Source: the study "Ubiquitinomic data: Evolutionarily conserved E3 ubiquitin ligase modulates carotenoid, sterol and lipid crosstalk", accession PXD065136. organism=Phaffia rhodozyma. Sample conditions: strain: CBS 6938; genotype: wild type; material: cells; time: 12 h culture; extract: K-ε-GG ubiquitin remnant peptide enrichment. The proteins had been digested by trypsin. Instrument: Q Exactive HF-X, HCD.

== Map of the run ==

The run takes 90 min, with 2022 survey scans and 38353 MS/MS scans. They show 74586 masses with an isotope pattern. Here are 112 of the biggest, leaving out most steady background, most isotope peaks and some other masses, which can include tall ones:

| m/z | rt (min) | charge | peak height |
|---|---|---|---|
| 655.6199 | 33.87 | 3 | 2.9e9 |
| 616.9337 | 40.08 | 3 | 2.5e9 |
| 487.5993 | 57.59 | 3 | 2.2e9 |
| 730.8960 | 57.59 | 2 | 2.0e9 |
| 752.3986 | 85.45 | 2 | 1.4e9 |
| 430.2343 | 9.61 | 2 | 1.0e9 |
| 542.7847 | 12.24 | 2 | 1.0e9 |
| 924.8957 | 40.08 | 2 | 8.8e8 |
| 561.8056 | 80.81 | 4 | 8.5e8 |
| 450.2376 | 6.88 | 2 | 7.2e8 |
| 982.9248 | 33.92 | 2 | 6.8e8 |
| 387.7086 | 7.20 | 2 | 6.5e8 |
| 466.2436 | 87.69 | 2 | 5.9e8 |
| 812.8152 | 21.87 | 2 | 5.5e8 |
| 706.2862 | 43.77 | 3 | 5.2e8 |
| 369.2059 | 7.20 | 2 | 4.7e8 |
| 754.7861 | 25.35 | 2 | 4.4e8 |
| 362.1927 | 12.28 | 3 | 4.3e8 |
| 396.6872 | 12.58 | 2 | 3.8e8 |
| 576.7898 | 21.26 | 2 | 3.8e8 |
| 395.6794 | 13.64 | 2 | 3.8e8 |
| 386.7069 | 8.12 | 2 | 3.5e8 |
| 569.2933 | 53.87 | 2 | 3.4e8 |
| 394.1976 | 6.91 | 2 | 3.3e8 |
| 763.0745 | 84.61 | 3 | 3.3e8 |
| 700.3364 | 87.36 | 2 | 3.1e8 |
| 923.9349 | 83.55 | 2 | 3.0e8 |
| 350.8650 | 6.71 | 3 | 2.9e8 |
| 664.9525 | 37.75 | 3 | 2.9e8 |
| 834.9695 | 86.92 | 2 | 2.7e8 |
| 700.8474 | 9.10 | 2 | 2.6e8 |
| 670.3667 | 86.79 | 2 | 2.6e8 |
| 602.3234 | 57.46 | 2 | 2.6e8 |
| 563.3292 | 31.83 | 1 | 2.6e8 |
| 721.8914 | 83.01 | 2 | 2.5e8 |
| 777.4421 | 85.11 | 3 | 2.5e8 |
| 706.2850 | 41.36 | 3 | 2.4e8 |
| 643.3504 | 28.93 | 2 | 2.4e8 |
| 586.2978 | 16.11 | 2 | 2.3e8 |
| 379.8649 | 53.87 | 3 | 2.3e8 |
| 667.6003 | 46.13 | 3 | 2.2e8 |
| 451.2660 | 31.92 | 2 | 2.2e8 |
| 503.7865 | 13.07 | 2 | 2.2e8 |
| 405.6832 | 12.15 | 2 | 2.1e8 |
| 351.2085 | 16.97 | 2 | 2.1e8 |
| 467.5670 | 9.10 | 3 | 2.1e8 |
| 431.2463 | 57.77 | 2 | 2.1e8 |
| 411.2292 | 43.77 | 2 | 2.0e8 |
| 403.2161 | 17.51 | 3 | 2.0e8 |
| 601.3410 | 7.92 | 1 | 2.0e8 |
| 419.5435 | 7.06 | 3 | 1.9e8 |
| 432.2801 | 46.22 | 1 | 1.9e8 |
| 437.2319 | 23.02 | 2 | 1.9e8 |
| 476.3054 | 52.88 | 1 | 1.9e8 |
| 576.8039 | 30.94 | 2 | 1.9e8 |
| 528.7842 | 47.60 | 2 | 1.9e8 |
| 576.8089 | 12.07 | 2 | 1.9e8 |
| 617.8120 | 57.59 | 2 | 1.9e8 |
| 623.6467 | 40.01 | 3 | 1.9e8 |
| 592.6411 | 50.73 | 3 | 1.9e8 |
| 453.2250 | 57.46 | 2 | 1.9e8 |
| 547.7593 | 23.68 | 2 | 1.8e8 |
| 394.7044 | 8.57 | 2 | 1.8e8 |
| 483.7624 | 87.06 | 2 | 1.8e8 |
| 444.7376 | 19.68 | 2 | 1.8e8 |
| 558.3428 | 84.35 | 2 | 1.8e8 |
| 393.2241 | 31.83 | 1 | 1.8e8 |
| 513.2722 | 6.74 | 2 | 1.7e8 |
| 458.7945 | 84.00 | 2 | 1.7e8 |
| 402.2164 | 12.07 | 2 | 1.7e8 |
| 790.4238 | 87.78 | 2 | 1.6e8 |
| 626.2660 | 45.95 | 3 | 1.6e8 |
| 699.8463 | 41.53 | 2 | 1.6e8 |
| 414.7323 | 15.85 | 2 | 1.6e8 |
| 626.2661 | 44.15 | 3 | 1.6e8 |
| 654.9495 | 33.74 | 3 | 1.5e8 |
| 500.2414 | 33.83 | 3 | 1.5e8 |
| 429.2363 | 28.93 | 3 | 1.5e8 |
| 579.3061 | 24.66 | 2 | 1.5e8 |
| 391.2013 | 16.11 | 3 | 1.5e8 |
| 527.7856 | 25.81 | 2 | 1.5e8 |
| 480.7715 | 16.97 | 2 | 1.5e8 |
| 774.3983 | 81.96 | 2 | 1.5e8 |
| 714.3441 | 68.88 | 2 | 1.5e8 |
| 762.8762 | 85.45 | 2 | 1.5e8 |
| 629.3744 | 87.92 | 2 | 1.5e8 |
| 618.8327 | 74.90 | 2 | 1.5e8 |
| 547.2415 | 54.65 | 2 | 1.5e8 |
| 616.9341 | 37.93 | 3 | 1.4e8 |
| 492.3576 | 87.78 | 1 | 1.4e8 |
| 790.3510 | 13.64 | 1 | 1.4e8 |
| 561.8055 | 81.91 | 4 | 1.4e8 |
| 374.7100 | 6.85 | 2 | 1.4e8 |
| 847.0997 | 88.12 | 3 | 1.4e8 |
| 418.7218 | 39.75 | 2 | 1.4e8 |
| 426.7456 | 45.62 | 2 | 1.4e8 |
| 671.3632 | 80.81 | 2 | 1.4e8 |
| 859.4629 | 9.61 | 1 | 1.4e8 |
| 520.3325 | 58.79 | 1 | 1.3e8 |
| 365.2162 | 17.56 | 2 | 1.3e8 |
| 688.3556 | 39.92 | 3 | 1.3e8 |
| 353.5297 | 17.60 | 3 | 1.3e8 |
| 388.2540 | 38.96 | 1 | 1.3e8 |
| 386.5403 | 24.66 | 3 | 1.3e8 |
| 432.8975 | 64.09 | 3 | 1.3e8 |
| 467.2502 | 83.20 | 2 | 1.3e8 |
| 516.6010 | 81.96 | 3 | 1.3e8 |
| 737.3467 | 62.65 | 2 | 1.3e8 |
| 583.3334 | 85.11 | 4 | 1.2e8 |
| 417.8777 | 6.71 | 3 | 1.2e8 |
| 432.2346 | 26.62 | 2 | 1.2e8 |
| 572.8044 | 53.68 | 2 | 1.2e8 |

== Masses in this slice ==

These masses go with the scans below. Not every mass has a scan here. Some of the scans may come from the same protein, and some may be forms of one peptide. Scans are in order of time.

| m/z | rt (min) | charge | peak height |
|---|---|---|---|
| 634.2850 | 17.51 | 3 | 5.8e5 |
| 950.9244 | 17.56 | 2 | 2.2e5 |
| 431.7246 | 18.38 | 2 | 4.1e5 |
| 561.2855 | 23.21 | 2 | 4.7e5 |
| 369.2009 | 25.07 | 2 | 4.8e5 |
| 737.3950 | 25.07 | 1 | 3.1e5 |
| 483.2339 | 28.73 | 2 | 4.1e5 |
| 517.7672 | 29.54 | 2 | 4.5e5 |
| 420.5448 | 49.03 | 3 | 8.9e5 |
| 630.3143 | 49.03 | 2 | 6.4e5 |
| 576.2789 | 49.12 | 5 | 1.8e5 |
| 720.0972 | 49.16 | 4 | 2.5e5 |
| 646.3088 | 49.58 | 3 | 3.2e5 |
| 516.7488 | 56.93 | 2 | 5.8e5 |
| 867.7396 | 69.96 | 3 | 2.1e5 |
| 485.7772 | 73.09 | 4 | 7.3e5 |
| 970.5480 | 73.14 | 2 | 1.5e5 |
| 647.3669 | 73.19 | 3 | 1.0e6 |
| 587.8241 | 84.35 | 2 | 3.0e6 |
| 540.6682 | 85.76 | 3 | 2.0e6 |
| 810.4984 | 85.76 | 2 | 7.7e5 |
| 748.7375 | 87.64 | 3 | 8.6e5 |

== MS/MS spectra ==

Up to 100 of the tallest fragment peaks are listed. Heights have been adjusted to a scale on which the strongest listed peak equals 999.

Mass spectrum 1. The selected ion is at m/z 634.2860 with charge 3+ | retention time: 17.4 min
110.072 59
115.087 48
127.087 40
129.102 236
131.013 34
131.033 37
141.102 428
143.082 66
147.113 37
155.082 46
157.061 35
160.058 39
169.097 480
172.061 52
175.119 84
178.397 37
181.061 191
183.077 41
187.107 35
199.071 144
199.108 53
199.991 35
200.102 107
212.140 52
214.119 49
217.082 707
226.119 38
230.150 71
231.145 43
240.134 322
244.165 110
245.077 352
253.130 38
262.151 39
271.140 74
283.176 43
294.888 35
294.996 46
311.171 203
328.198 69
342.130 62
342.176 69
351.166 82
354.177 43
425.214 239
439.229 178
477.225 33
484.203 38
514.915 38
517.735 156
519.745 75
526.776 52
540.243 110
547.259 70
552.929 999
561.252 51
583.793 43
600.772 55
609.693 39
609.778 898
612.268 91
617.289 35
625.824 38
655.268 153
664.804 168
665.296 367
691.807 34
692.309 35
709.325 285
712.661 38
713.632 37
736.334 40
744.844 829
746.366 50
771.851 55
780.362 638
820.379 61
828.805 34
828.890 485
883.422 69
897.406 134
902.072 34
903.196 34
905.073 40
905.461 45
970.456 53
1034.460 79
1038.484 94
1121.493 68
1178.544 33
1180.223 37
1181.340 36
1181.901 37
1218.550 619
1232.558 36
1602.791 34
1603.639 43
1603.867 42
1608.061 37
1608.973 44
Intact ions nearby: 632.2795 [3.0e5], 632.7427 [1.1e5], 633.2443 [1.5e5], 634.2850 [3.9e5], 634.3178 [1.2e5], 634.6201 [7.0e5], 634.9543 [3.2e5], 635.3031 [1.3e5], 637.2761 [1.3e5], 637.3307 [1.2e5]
Top candidate: DEPAAAQPSHK[GG]DDYSR
Confidence in the match: almost certain, 99%
From: Related to transformer-2 protein homolog (A0A0F7SMX7, Phaffia rhodozyma)
Ions assigned: 110.07 -> immonium H, 115.09 -> internal-AA-CO, 141.10 -> internal-PA-CO, 143.08 -> internal-AA, 169.10 -> internal-PA, 175.12 -> y1, 200.10 -> internal-AQ, 214.12 -> internal-AAA, 217.08 -> a2, 226.12 -> internal-QP, 240.13 -> internal-PAA, 245.08 -> b2, 262.15 -> y2, 271.14 -> internal-AAQ, 311.17 -> internal-PAAA, 342.13 -> b3, 342.18 -> internal-AAAQ, 425.21 -> y3, 439.23 -> internal-PAAAQ, 484.20 -> b5, 517.74 -> y7 2+, 540.24 -> y4, 552.93 -> y14 3+, 561.25 -> y8 2+, 600.77 -> y9-H2O 2+, 609.78 -> y9 2+, 655.27 -> y5, 664.80 -> y10-H2O 2+, 709.33 -> y11 2+, 736.33 -> y12-NH3 2+, 744.84 -> y12 2+, 771.85 -> y13-NH3 2+, 820.38 -> y14-NH3 2+, 828.89 -> y14 2+, 897.41 -> y6, 1034.46 -> y7, 1121.49 -> y8, 1218.55 -> y9

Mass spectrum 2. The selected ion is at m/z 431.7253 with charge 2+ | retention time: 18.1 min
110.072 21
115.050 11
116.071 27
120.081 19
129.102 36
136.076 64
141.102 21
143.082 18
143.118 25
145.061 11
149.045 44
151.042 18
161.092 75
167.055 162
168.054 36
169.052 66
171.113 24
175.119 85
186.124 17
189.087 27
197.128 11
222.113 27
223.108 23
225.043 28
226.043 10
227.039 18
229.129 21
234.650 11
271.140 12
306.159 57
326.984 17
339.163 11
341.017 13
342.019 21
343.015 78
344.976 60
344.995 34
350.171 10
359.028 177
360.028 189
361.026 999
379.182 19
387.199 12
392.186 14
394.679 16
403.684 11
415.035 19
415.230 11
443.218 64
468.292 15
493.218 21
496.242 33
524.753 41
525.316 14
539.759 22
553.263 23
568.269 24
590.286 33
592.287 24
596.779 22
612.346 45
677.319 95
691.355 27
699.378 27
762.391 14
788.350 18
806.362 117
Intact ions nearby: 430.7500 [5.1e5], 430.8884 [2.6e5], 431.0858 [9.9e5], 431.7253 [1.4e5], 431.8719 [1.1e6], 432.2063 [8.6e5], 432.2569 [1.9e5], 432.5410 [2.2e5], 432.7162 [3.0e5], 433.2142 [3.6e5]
Top candidate: YSSGPPVR
Confidence in the match: highly likely, 90%
From: Related to transformer-2 protein homolog (A0A0F7SMX7, Phaffia rhodozyma)
Ions assigned: 136.08 -> immonium Y, 175.12 -> y1, 223.11 -> a2, 234.65 -> y4 2+, 468.29 -> y4, 525.32 -> y5, 612.35 -> y6, 699.38 -> y7

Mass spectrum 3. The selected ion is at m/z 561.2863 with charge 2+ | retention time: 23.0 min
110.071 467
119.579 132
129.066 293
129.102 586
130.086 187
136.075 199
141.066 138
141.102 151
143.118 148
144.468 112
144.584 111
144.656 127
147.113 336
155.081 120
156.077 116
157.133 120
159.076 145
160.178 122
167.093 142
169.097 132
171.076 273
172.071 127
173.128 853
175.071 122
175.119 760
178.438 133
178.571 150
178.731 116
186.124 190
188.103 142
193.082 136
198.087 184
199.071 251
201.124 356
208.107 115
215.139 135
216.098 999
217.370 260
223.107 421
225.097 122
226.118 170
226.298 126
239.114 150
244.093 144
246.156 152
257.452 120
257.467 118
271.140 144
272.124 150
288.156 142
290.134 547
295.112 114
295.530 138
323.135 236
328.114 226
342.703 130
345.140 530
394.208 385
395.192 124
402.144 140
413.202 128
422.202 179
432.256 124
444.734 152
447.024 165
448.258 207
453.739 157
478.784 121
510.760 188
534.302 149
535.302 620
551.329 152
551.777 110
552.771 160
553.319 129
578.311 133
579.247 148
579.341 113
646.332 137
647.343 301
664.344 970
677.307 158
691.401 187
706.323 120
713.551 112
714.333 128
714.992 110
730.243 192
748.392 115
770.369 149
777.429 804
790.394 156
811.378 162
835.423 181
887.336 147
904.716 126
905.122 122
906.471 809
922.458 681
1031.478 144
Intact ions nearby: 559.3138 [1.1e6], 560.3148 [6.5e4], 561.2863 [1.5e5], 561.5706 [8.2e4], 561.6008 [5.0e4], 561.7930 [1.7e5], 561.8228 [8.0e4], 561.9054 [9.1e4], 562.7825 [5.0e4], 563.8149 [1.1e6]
Top candidate: TNELETMKR
Confidence in the match: almost certain, 99%
From: Uncharacterized conserved protein BCN92 (A0A0F7SQQ7, Phaffia rhodozyma)
Ions assigned: 175.12 -> y1, 188.10 -> a2, 198.09 -> b2-H2O, 199.07 -> b2-NH3, 216.10 -> b2, 328.11 -> b3-NH3, 345.14 -> b3, 444.73 -> y7-H2O 2+, 453.74 -> y7 2+, 510.76 -> y8 2+, 535.30 -> y4, 552.77 -> precursor-NH3 2+, 646.33 -> y5-H2O, 664.34 -> y5, 777.43 -> y6, 906.47 -> y7

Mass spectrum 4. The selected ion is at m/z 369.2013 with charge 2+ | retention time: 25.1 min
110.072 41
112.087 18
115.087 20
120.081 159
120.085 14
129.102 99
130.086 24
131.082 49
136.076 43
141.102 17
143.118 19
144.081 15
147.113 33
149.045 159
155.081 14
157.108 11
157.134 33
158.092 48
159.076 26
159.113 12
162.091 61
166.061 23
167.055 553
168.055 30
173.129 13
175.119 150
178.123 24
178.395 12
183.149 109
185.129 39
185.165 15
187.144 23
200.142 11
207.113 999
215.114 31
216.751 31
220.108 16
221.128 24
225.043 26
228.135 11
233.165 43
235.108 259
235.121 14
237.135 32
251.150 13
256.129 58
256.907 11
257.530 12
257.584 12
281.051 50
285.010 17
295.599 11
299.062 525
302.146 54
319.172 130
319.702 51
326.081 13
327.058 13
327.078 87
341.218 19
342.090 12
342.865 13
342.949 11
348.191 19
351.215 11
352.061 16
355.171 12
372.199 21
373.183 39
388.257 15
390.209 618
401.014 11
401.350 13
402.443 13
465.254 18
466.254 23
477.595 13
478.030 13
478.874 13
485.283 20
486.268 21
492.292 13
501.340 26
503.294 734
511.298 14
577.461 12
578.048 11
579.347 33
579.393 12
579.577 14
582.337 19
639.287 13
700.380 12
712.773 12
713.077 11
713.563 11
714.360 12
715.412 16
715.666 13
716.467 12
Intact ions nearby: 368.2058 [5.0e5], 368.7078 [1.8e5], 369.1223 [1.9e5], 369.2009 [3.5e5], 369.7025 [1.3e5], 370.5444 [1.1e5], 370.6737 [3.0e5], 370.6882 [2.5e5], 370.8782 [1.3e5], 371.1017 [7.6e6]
Top candidate: SFIASGR
Confidence in the match: highly likely, 85%
Next best: other, less likely, 15%
From: WD40 repeat protein (A0A0F7SRQ3, Phaffia rhodozyma)
Ions assigned: 112.09 -> immonium R-NH3, 120.08 -> immonium F, 131.08 -> internal-AS-CO, 157.11 -> y1-H2O, 157.13 -> internal-IA-CO, 158.09 -> y1-NH3, 159.08 -> internal-AS, 175.12 -> y1, 185.13 -> internal-IA, 207.11 -> a2, 215.11 -> y2-NH3, 235.11 -> b2, 302.15 -> y3-NH3, 319.17 -> y3, 348.19 -> b3, 372.20 -> y4-H2O, 373.18 -> y4-NH3, 390.21 -> y4, 485.28 -> y5-H2O, 486.27 -> y5-NH3, 503.29 -> y5

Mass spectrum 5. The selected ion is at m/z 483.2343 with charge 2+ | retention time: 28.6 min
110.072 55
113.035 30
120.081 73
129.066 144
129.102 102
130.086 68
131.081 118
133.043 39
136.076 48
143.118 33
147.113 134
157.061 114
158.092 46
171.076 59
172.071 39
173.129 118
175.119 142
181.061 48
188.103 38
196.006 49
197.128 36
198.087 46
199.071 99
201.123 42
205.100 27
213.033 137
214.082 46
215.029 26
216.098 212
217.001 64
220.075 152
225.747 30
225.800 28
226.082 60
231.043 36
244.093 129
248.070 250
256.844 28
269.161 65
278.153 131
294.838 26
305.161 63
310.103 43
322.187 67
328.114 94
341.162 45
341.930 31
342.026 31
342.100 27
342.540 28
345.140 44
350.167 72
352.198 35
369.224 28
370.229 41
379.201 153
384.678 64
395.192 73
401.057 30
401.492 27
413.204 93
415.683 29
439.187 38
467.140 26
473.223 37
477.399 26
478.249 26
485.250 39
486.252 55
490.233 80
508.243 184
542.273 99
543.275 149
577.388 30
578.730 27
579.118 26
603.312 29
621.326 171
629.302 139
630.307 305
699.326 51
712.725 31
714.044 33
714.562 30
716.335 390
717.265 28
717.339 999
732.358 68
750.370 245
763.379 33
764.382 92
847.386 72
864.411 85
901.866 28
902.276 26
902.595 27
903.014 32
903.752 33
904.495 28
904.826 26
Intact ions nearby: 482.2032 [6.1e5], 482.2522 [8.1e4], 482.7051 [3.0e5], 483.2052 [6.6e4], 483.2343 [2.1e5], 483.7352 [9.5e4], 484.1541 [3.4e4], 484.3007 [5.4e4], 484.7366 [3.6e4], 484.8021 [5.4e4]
Against scan 3, the neutral mass is about 156.10 Da lighter. Recurring here: scan 3's b2 and b3. Shifted by that mass: scan 3's y4 to 379.20 (y3 here), y5 to 508.24 (y4 here), y6 to 621.33 (y5 here), y7 to 750.37 (y6 here).
Top candidate: TNELETMK
Confidence in the match: almost certain, 99%
From: Uncharacterized conserved protein BCN92 (A0A0F7SQQ7, Phaffia rhodozyma)
Ions assigned: 129.10 -> y1-H2O, 130.09 -> y1-NH3, 147.11 -> y1, 188.10 -> a2, 198.09 -> b2-H2O, 199.07 -> b2-NH3, 216.10 -> b2, 278.15 -> y2, 328.11 -> b3-NH3, 345.14 -> b3, 379.20 -> y3, 473.22 -> internal-ELET, 490.23 -> y4-H2O, 508.24 -> y4, 603.31 -> y5-H2O, 621.33 -> y5, 732.36 -> y6-H2O, 750.37 -> y6, 847.39 -> y7-NH3, 864.41 -> y7

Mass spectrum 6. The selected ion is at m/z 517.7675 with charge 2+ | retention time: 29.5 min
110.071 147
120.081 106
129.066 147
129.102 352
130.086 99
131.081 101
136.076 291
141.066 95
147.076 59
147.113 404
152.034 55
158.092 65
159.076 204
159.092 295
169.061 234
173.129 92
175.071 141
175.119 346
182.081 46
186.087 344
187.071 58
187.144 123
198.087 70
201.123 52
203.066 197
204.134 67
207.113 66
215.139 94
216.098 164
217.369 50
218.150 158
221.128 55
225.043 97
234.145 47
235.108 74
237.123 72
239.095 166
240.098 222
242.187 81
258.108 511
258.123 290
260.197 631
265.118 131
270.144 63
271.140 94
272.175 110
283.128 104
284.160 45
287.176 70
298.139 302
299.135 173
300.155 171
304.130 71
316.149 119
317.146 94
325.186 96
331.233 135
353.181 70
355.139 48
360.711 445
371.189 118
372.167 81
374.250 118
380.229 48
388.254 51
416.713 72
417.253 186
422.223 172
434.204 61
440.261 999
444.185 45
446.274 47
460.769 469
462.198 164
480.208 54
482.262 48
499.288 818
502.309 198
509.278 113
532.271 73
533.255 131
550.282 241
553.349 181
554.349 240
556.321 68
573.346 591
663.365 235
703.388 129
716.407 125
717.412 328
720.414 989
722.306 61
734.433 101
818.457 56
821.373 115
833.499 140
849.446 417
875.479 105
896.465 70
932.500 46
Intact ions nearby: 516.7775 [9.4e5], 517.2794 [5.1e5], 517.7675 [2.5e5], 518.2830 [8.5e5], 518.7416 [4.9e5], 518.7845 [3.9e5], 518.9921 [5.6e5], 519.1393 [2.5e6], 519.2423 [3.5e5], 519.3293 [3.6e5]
Top candidate: GQWIQSTSK
Confidence in the match: almost certain, 99%
From: WD40 repeat protein (A0A0F7SRQ3, Phaffia rhodozyma)
Ions assigned: 129.10 -> y1-H2O, 130.09 -> y1-NH3, 147.11 -> y1, 158.09 -> a2, 159.09 -> immonium W, 169.06 -> b2-NH3, 186.09 -> b2, 234.15 -> y2, 355.14 -> b3-NH3, 372.17 -> b3, 416.71 -> y7-NH3 2+, 422.22 -> y4, 532.27 -> y5-H2O, 533.26 -> y5-NH3, 550.28 -> y5, 663.37 -> y6, 849.45 -> y7
Looks chimeric with: TGGTYIPPAR, charge 2, m/z 516.78; its peaks: 159.08 -> b2, 175.12 -> y1, 216.10 -> b3, 317.15 -> b4, 440.26 -> y4, 480.21 -> b5, 553.35 -> y5, 716.41 -> y6

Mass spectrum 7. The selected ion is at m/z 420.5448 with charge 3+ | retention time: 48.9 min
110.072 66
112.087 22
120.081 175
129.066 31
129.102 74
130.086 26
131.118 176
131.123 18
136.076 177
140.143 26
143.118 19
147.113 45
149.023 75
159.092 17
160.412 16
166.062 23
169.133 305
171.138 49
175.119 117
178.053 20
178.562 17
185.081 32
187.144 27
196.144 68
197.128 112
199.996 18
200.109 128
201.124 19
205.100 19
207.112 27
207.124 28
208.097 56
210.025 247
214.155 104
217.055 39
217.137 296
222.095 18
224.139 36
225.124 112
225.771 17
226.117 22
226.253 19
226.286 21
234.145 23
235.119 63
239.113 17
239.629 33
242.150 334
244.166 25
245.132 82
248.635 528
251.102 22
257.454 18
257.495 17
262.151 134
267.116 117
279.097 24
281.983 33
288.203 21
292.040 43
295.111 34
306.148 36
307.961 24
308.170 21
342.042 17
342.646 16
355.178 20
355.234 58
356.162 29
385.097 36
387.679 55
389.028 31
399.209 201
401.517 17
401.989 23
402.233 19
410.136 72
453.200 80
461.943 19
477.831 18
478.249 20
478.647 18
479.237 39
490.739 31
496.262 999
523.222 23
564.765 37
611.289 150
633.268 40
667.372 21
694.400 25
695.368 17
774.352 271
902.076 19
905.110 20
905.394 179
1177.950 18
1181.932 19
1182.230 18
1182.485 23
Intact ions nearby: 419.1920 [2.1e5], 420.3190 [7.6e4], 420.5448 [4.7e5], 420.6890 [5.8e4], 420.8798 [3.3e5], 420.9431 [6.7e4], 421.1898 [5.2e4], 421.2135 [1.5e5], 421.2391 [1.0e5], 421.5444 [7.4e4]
Top candidate: IQIMYDPHSR
Confidence in the match: almost certain, 99%
From: Related to transformer-2 protein homolog (A0A0F7SMX7, Phaffia rhodozyma)
Ions assigned: 110.07 -> immonium H, 112.09 -> immonium R-NH3, 136.08 -> immonium Y, 175.12 -> y1, 200.11 -> y3 2+, 207.12 -> internal-PH-CO, 214.16 -> a2, 217.14 -> internal-IM-CO, 224.14 -> b2-H2O, 225.12 -> b2-NH3, 235.12 -> internal-PH, 239.63 -> y4-H2O 2+, 242.15 -> b2, 245.13 -> internal-IM, 248.64 -> y4 2+, 251.10 -> internal-YD-CO, 262.15 -> y2, 267.12 -> internal-MY-CO, 279.10 -> internal-YD, 295.11 -> internal-MY, 306.15 -> y5 2+, 355.23 -> b3, 387.68 -> y6 2+, 399.21 -> y3, 410.14 -> internal-MYD, 453.20 -> y7 2+, 478.25 -> y4-H2O, 479.24 -> y4-NH3, 490.74 -> b8-H2O 2+, 496.26 -> y4, 523.22 -> internal-IMYD, 564.77 -> y9-H2O 2+, 611.29 -> y5, 774.35 -> y6, 905.39 -> y7

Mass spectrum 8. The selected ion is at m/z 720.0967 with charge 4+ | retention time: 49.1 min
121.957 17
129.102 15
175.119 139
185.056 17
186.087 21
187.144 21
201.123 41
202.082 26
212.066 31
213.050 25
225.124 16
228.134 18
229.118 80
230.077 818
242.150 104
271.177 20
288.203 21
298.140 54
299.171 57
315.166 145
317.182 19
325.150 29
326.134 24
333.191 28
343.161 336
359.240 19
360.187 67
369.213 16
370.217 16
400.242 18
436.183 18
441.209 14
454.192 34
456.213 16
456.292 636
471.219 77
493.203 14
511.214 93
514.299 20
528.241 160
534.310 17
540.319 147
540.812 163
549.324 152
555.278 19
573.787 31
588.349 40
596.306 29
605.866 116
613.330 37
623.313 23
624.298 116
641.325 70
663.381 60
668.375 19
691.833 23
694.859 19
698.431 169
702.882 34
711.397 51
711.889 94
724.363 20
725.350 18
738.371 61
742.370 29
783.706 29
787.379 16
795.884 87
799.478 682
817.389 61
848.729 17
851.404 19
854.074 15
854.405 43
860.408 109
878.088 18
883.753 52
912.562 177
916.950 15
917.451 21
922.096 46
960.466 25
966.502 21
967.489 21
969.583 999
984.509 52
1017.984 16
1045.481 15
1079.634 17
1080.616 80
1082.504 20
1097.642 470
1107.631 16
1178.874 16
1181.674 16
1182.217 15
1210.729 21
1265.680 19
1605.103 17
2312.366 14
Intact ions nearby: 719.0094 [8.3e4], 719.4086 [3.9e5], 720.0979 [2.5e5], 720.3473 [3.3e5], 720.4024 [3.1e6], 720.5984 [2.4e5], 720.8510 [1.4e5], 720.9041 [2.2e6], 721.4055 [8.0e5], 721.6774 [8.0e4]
Top candidate: LDAQTGKEDSLEDSK[GG]NTLRPSMGDR
Confidence in the match: highly likely, 90%
From: PhoD-like phosphatase domain-containing protein (A0A0F7SJW1, Phaffia rhodozyma)
Ions assigned: 175.12 -> y1, 201.12 -> a2, 229.12 -> b2, 471.22 -> b9-NH3 2+, 573.79 -> y10 2+, 694.86 -> y11 2+, 738.37 -> y12 2+, 783.71 -> y20 3+, 787.38 -> y13-NH3 2+, 795.88 -> y13 2+, 817.39 -> y21 3+, 851.40 -> y14-H2O 2+, 860.41 -> y14 2+, 883.75 -> y23 3+, 916.95 -> y15 2+, 917.45 -> y15 2+ M+1, 922.10 -> y24 3+, 960.47 -> y16 2+, 1017.98 -> y17 2+, 1045.48 -> b10, 1082.50 -> y18 2+

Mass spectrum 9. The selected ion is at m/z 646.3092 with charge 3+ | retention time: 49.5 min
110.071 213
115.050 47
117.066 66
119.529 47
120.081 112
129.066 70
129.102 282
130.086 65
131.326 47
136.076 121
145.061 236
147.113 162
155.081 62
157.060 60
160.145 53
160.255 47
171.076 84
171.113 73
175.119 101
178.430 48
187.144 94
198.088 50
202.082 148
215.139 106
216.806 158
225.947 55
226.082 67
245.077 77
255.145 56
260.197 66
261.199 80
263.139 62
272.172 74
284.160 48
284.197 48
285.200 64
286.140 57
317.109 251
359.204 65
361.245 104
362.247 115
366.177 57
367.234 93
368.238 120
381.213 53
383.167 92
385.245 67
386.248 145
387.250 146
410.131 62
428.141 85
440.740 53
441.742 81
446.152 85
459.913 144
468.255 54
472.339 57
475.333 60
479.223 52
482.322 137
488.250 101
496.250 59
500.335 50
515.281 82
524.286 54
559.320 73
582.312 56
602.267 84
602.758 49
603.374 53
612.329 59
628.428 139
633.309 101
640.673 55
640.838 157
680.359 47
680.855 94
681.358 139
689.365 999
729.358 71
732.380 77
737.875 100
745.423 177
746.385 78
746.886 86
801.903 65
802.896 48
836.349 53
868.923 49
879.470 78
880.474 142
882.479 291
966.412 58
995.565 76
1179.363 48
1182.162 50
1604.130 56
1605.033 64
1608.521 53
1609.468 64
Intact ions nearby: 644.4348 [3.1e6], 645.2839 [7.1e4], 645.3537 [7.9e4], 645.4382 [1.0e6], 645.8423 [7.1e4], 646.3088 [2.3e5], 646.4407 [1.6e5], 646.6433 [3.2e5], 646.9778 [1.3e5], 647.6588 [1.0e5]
Top candidate: SGGDENPGNNLHVSSLSPR
Confidence in the match: almost certain, 99%
From: Related to transformer-2 protein homolog (A0A0F7SMX7, Phaffia rhodozyma)
Ions assigned: 110.07 -> immonium H, 117.07 -> a2, 145.06 -> b2, 175.12 -> y1, 202.08 -> b3, 255.15 -> y2-NH3, 272.17 -> y2, 317.11 -> b4, 359.20 -> y3, 383.17 -> internal-NPGN, 428.14 -> b5-H2O, 441.74 -> y8 2+, 446.15 -> b5, 496.25 -> internal-PGNNL, 559.32 -> y5, 612.33 -> y11 2+, 633.31 -> internal-PGNNLH, 640.84 -> y12 2+, 680.36 -> y13-H2O 2+, 680.86 -> y13-NH3 2+, 681.36 -> y13-NH3 2+ M+1, 689.37 -> y13 2+, 737.88 -> y14-NH3 2+, 745.42 -> y7, 746.39 -> y14 2+, 746.89 -> y14 2+ M+1, 801.90 -> y15-H2O 2+, 882.48 -> y8, 995.57 -> y9

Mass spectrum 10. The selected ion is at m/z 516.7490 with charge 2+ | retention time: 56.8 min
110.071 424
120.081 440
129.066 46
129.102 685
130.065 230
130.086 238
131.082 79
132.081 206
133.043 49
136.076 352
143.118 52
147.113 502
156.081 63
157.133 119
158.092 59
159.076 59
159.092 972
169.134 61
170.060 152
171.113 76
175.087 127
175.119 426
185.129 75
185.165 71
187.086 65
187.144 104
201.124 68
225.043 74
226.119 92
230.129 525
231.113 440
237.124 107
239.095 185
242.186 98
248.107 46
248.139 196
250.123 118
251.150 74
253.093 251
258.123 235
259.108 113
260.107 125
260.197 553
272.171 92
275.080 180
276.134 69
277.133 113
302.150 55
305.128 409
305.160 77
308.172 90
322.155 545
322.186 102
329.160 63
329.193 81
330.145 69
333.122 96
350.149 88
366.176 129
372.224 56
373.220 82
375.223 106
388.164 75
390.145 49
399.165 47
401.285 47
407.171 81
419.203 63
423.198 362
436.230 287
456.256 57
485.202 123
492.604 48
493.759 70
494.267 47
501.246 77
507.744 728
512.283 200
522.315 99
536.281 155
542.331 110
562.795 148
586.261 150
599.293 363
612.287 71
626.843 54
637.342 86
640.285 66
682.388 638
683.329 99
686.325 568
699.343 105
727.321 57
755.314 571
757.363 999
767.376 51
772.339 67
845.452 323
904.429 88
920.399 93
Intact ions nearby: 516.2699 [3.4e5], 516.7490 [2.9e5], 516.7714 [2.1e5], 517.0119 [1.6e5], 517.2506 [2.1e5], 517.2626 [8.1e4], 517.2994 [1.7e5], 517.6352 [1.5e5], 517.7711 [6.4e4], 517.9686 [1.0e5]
Top candidate: QFASYNFR
Confidence in the match: almost certain, 99%
From: Uncharacterized conserved protein BCN92 (A0A0F7SQQ7, Phaffia rhodozyma)
Ions assigned: 120.08 -> immonium F, 136.08 -> immonium Y, 158.09 -> y1-NH3, 175.12 -> y1, 248.14 -> a2, 258.12 -> b2-H2O, 259.11 -> b2-NH3, 276.13 -> b2, 305.16 -> y2-NH3, 322.19 -> y2, 329.16 -> b3-H2O, 330.15 -> b3-NH3, 419.20 -> y3-NH3, 436.23 -> y3, 507.74 -> precursor-H2O 2+, 599.29 -> y4, 686.33 -> y5, 757.36 -> y6, 904.43 -> y7

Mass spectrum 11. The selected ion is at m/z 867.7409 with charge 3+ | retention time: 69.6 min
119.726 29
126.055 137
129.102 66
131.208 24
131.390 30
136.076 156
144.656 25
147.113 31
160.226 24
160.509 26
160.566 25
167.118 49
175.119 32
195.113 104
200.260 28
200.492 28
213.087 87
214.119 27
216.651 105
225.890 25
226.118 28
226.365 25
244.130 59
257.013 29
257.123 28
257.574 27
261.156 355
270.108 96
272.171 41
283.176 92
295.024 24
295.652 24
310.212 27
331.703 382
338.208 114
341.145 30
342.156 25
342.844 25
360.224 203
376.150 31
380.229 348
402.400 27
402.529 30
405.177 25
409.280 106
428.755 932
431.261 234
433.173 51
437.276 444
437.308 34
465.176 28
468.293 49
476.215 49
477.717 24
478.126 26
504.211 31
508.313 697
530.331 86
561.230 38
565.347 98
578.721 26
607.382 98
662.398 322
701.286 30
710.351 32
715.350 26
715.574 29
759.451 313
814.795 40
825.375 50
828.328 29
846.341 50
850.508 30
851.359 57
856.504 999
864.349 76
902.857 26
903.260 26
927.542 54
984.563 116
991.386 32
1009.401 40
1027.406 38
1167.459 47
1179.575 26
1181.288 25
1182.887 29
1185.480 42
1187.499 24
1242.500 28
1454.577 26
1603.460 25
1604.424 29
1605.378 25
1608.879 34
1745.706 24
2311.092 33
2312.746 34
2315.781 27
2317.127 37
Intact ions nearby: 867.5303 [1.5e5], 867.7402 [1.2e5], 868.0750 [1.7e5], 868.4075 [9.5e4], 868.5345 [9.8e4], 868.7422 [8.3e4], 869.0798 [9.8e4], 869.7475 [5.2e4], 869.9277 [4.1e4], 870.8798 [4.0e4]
Top candidate: SSGPSGGGGGYYSAGPDYGAPPPPPVPR
Confidence in the match: almost certain, 99%
From: Related to transformer-2 protein homolog (A0A0F7SMX7, Phaffia rhodozyma)
Ions assigned: 136.08 -> immonium Y, 167.12 -> internal-PP-CO, 175.12 -> y1, 195.11 -> internal-PP, 213.09 -> internal-PD, 226.12 -> internal-AGP, 270.11 -> internal-GPD, 272.17 -> y2, 283.18 -> y5 2+, 331.70 -> y6 2+, 341.15 -> internal-AGPD, 376.15 -> internal-PDY, 380.23 -> y7 2+, 428.76 -> y8 2+, 433.17 -> internal-GPDY, 468.29 -> y4, 504.21 -> internal-PDYGA, 565.35 -> y5, 662.40 -> y6, 701.29 -> b10, 759.45 -> y7, 846.34 -> b11-H2O, 856.50 -> y8, 864.35 -> b11, 927.54 -> y9, 984.56 -> y10, 1009.40 -> b12-H2O, 1027.41 -> b12, 1167.46 -> b14-H2O, 1185.48 -> b14, 1242.50 -> b15, 1454.58 -> b17, 1745.71 -> b20

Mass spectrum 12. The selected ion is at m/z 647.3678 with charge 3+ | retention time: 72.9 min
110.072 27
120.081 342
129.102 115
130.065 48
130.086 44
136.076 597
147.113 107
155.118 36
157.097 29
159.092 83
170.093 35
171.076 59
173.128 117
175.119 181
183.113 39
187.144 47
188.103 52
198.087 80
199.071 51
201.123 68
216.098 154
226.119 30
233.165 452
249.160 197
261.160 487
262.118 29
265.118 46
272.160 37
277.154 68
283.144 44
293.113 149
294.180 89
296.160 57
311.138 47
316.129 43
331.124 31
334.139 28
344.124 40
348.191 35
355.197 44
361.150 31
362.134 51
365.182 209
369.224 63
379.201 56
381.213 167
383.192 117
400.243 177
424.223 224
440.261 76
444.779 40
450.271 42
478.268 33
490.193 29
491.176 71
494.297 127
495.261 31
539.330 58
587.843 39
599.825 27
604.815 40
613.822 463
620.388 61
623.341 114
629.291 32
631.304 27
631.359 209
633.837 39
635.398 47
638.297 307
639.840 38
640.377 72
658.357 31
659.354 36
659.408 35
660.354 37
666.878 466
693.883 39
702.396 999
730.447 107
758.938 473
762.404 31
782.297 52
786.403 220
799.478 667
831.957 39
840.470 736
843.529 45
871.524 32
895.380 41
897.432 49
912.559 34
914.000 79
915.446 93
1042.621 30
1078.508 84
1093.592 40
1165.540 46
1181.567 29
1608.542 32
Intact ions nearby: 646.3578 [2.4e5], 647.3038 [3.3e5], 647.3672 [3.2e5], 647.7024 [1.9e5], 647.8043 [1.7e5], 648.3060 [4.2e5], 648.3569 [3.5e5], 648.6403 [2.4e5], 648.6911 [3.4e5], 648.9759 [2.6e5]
Top candidate: LFYIAASATNPRPHLIR
Confidence in the match: almost certain, 99%
From: WD40 repeat protein (A0A0F7SRQ3, Phaffia rhodozyma)
Ions assigned: 110.07 -> immonium H, 120.08 -> immonium F, 136.08 -> immonium Y, 175.12 -> y1, 188.10 -> internal-TN-CO, 198.09 -> internal-TN-H2O, 216.10 -> internal-TN, 233.17 -> a2, 249.16 -> internal-YI-CO, 261.16 -> b2, 277.15 -> internal-YI, 283.14 -> internal-FY-CO, 311.14 -> internal-FY, 348.19 -> internal-YIA, 424.22 -> b3, 444.78 -> y7 2+, 495.26 -> internal-FYIA, 587.84 -> y10 2+, 631.36 -> y11 2+, 635.40 -> y5, 666.88 -> y12 2+, 693.88 -> y13-NH3 2+, 702.40 -> y13 2+, 758.94 -> y14 2+, 831.96 -> y15-NH3 2+, 840.47 -> y15 2+, 871.52 -> y7-NH3, 914.00 -> y16 2+

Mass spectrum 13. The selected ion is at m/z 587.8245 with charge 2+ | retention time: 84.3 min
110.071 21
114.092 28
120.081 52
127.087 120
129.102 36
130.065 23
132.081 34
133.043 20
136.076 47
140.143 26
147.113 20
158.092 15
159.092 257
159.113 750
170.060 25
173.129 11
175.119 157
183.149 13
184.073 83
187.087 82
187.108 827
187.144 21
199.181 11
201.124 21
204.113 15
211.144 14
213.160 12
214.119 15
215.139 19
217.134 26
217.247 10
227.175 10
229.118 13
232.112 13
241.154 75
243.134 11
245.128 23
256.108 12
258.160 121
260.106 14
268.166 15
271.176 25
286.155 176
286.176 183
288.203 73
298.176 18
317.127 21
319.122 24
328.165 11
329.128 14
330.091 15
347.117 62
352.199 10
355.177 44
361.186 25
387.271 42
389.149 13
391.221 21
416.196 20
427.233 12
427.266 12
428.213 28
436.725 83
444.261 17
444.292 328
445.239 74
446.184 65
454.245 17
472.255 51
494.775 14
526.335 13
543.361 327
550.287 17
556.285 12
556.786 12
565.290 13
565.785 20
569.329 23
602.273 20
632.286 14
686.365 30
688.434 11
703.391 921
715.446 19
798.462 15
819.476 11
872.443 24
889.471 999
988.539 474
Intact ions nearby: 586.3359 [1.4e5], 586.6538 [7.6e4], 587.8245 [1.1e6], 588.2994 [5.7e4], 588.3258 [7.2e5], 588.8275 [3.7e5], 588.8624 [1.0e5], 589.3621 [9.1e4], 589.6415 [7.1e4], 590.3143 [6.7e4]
Top candidate: SVVWC[Carbamidomethyl]VGVLR
Confidence in the match: almost certain, 99%
From: WD40 repeat protein (A0A0F7SRQ3, Phaffia rhodozyma)
Ions assigned: 133.04 -> immonium C(cam), 158.09 -> y1-NH3, 159.09 -> immonium W, 159.11 -> a2, 175.12 -> y1, 187.11 -> b2, 213.16 -> internal-VL, 232.11 -> internal-C[Carbamidomethyl]V-CO, 258.16 -> internal-VW-CO, 260.11 -> internal-C[Carbamidomethyl]V, 268.17 -> b3-H2O, 271.18 -> y2-NH3, 286.16 -> internal-VW, 286.18 -> b3, 288.20 -> y2, 317.13 -> internal-C[Carbamidomethyl]VG, 319.12 -> internal-WC[Carbamidomethyl]-CO, 347.12 -> internal-WC[Carbamidomethyl], 352.20 -> y6 2+, 387.27 -> y3, 416.20 -> internal-C[Carbamidomethyl]VGV, 427.27 -> y4-NH3, 436.73 -> y7-NH3 2+, 444.26 -> a4, 444.29 -> y4, 445.24 -> y7 2+, 446.18 -> internal-VWC[Carbamidomethyl], 454.25 -> b4-H2O, 472.26 -> b4, 494.78 -> y8 2+, 526.34 -> y5-NH3, 543.36 -> y5, 632.29 -> b5, 686.37 -> y6-NH3, 703.39 -> y6, 872.44 -> y7-NH3, 889.47 -> y7, 988.54 -> y8

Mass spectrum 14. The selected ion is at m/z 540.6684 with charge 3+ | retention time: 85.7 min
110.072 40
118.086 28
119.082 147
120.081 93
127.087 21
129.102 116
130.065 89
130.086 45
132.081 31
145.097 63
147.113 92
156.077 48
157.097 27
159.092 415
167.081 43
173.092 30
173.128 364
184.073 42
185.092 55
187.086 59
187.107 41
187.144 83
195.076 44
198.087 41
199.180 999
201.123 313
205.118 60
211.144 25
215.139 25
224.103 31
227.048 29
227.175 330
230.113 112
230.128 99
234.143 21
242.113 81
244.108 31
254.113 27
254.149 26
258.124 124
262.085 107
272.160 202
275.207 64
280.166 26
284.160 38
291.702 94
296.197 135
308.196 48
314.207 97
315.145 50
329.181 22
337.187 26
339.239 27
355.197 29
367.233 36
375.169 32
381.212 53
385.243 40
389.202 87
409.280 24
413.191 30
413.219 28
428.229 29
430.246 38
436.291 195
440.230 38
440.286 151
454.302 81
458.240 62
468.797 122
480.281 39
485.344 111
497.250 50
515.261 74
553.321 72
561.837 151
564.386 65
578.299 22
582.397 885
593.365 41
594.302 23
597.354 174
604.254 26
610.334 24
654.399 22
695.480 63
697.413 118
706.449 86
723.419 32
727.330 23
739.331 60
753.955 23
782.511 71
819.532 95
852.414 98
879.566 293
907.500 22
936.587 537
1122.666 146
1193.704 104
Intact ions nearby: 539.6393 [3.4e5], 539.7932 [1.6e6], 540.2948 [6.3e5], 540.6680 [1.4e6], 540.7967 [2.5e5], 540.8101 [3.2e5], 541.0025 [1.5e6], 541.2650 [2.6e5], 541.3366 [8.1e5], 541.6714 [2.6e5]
Top candidate: LLSIAWGPSLPPLKK
Confidence in the match: almost certain, 99%
From: WD40 repeat protein (A0A0F7SRQ3, Phaffia rhodozyma)
Ions assigned: 129.10 -> y1-H2O, 130.09 -> y1-NH3, 147.11 -> y1, 157.10 -> internal-PS-CO, 159.09 -> immonium W, 167.08 -> internal-PS-H2O, 173.13 -> internal-LS-CO, 185.09 -> internal-PS, 199.18 -> a2, 201.12 -> internal-LS, 211.14 -> internal-LP, 224.10 -> internal-GPS-H2O, 227.18 -> b2, 230.13 -> internal-AW-CO, 242.11 -> internal-GPS, 244.11 -> internal-WG, 254.15 -> internal-SIA-H2O, 258.12 -> internal-AW, 272.16 -> internal-SIA, 275.21 -> y2, 291.70 -> y5 2+, 296.20 -> b3-H2O, 308.20 -> internal-LPP, 314.21 -> b3, 315.15 -> internal-AWG, 339.24 -> internal-PLK, 355.20 -> internal-GPSL, 385.24 -> internal-LSIA, 409.28 -> b4-H2O, 428.23 -> internal-IAWG, 436.29 -> internal-PPLK, 440.29 -> y8 2+, 458.24 -> internal-SIAW, 468.80 -> y9 2+, 485.34 -> y4, 553.32 -> y10-NH3 2+, 561.84 -> y10 2+, 582.40 -> y5, 597.35 -> y11 2+, 695.48 -> y6, 697.41 -> y13 2+, 723.42 -> b7-H2O, 753.96 -> y14 2+, 782.51 -> y7, 879.57 -> y8, 907.50 -> b9-H2O, 936.59 -> y9, 1122.67 -> y10, 1193.70 -> y11

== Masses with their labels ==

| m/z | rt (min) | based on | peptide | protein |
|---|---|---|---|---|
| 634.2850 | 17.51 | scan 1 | DEPAAAQPSHK[GG]DDYSR | Related to transformer-2 protein homolog (A0A0F7SMX7) |
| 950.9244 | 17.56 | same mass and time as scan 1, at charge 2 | DEPAAAQPSHK[GG]DDYSR | Related to transformer-2 protein homolog (A0A0F7SMX7) |
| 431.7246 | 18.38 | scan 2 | YSSGPPVR | Related to transformer-2 protein homolog (A0A0F7SMX7) |
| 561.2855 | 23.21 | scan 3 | TNELETMKR | Uncharacterized conserved protein BCN92 (A0A0F7SQQ7) |
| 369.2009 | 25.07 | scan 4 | SFIASGR | WD40 repeat protein (A0A0F7SRQ3) |
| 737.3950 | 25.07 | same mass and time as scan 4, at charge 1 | SFIASGR | WD40 repeat protein (A0A0F7SRQ3) |
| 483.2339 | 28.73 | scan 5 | TNELETMK | Uncharacterized conserved protein BCN92 (A0A0F7SQQ7) |
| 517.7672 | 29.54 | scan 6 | GQWIQSTSK | WD40 repeat protein (A0A0F7SRQ3) |
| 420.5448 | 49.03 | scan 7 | IQIMYDPHSR | Related to transformer-2 protein homolog (A0A0F7SMX7) |
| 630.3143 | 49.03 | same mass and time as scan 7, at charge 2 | IQIMYDPHSR | Related to transformer-2 protein homolog (A0A0F7SMX7) |
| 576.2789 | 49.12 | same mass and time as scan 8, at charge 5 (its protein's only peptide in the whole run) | LDAQTGKEDSLEDSK[GG]NTLRPSMGDR | PhoD-like phosphatase domain-containing protein (A0A0F7SJW1) (rests on one peptide) |
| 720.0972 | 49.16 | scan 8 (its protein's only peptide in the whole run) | LDAQTGKEDSLEDSK[GG]NTLRPSMGDR | PhoD-like phosphatase domain-containing protein (A0A0F7SJW1) (rests on one peptide) |
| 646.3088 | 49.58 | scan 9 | SGGDENPGNNLHVSSLSPR | Related to transformer-2 protein homolog (A0A0F7SMX7) |
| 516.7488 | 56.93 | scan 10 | QFASYNFR | Uncharacterized conserved protein BCN92 (A0A0F7SQQ7) |
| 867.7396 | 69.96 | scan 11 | SSGPSGGGGGYYSAGPDYGAPPPPPVPR | Related to transformer-2 protein homolog (A0A0F7SMX7) |
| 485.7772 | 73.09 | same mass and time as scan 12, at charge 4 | LFYIAASATNPRPHLIR | WD40 repeat protein (A0A0F7SRQ3) |
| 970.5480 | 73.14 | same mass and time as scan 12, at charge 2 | LFYIAASATNPRPHLIR | WD40 repeat protein (A0A0F7SRQ3) |
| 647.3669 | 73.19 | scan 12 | LFYIAASATNPRPHLIR | WD40 repeat protein (A0A0F7SRQ3) |
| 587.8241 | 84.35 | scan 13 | SVVWC[Carbamidomethyl]VGVLR | WD40 repeat protein (A0A0F7SRQ3) |
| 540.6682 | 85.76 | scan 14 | LLSIAWGPSLPPLKK | WD40 repeat protein (A0A0F7SRQ3) |
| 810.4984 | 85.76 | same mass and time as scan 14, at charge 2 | LLSIAWGPSLPPLKK | WD40 repeat protein (A0A0F7SRQ3) |
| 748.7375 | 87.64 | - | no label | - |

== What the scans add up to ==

- Scans 1, 2, 7, 9 and 11: 5 peptides of Related to transformer-2 protein homolog (A0A0F7SMX7, Phaffia rhodozyma). These scans cover residues 11-26, 68-86, 105-114, 201-208 and 275-302 of its 332 residues.
- Scans 3, 5 and 10: 3 peptides of Uncharacterized conserved protein BCN92 (A0A0F7SQQ7, Phaffia rhodozyma). These scans cover residues 23-30 and 61-69 of its 115 residues.
- Scans 4, 6, 12, 13 and 14: 5 peptides of WD40 repeat protein (A0A0F7SRQ3, Phaffia rhodozyma). These scans cover residues 99-105, 190-204, 280-289, 358-366 and 535-551 of its 906 residues.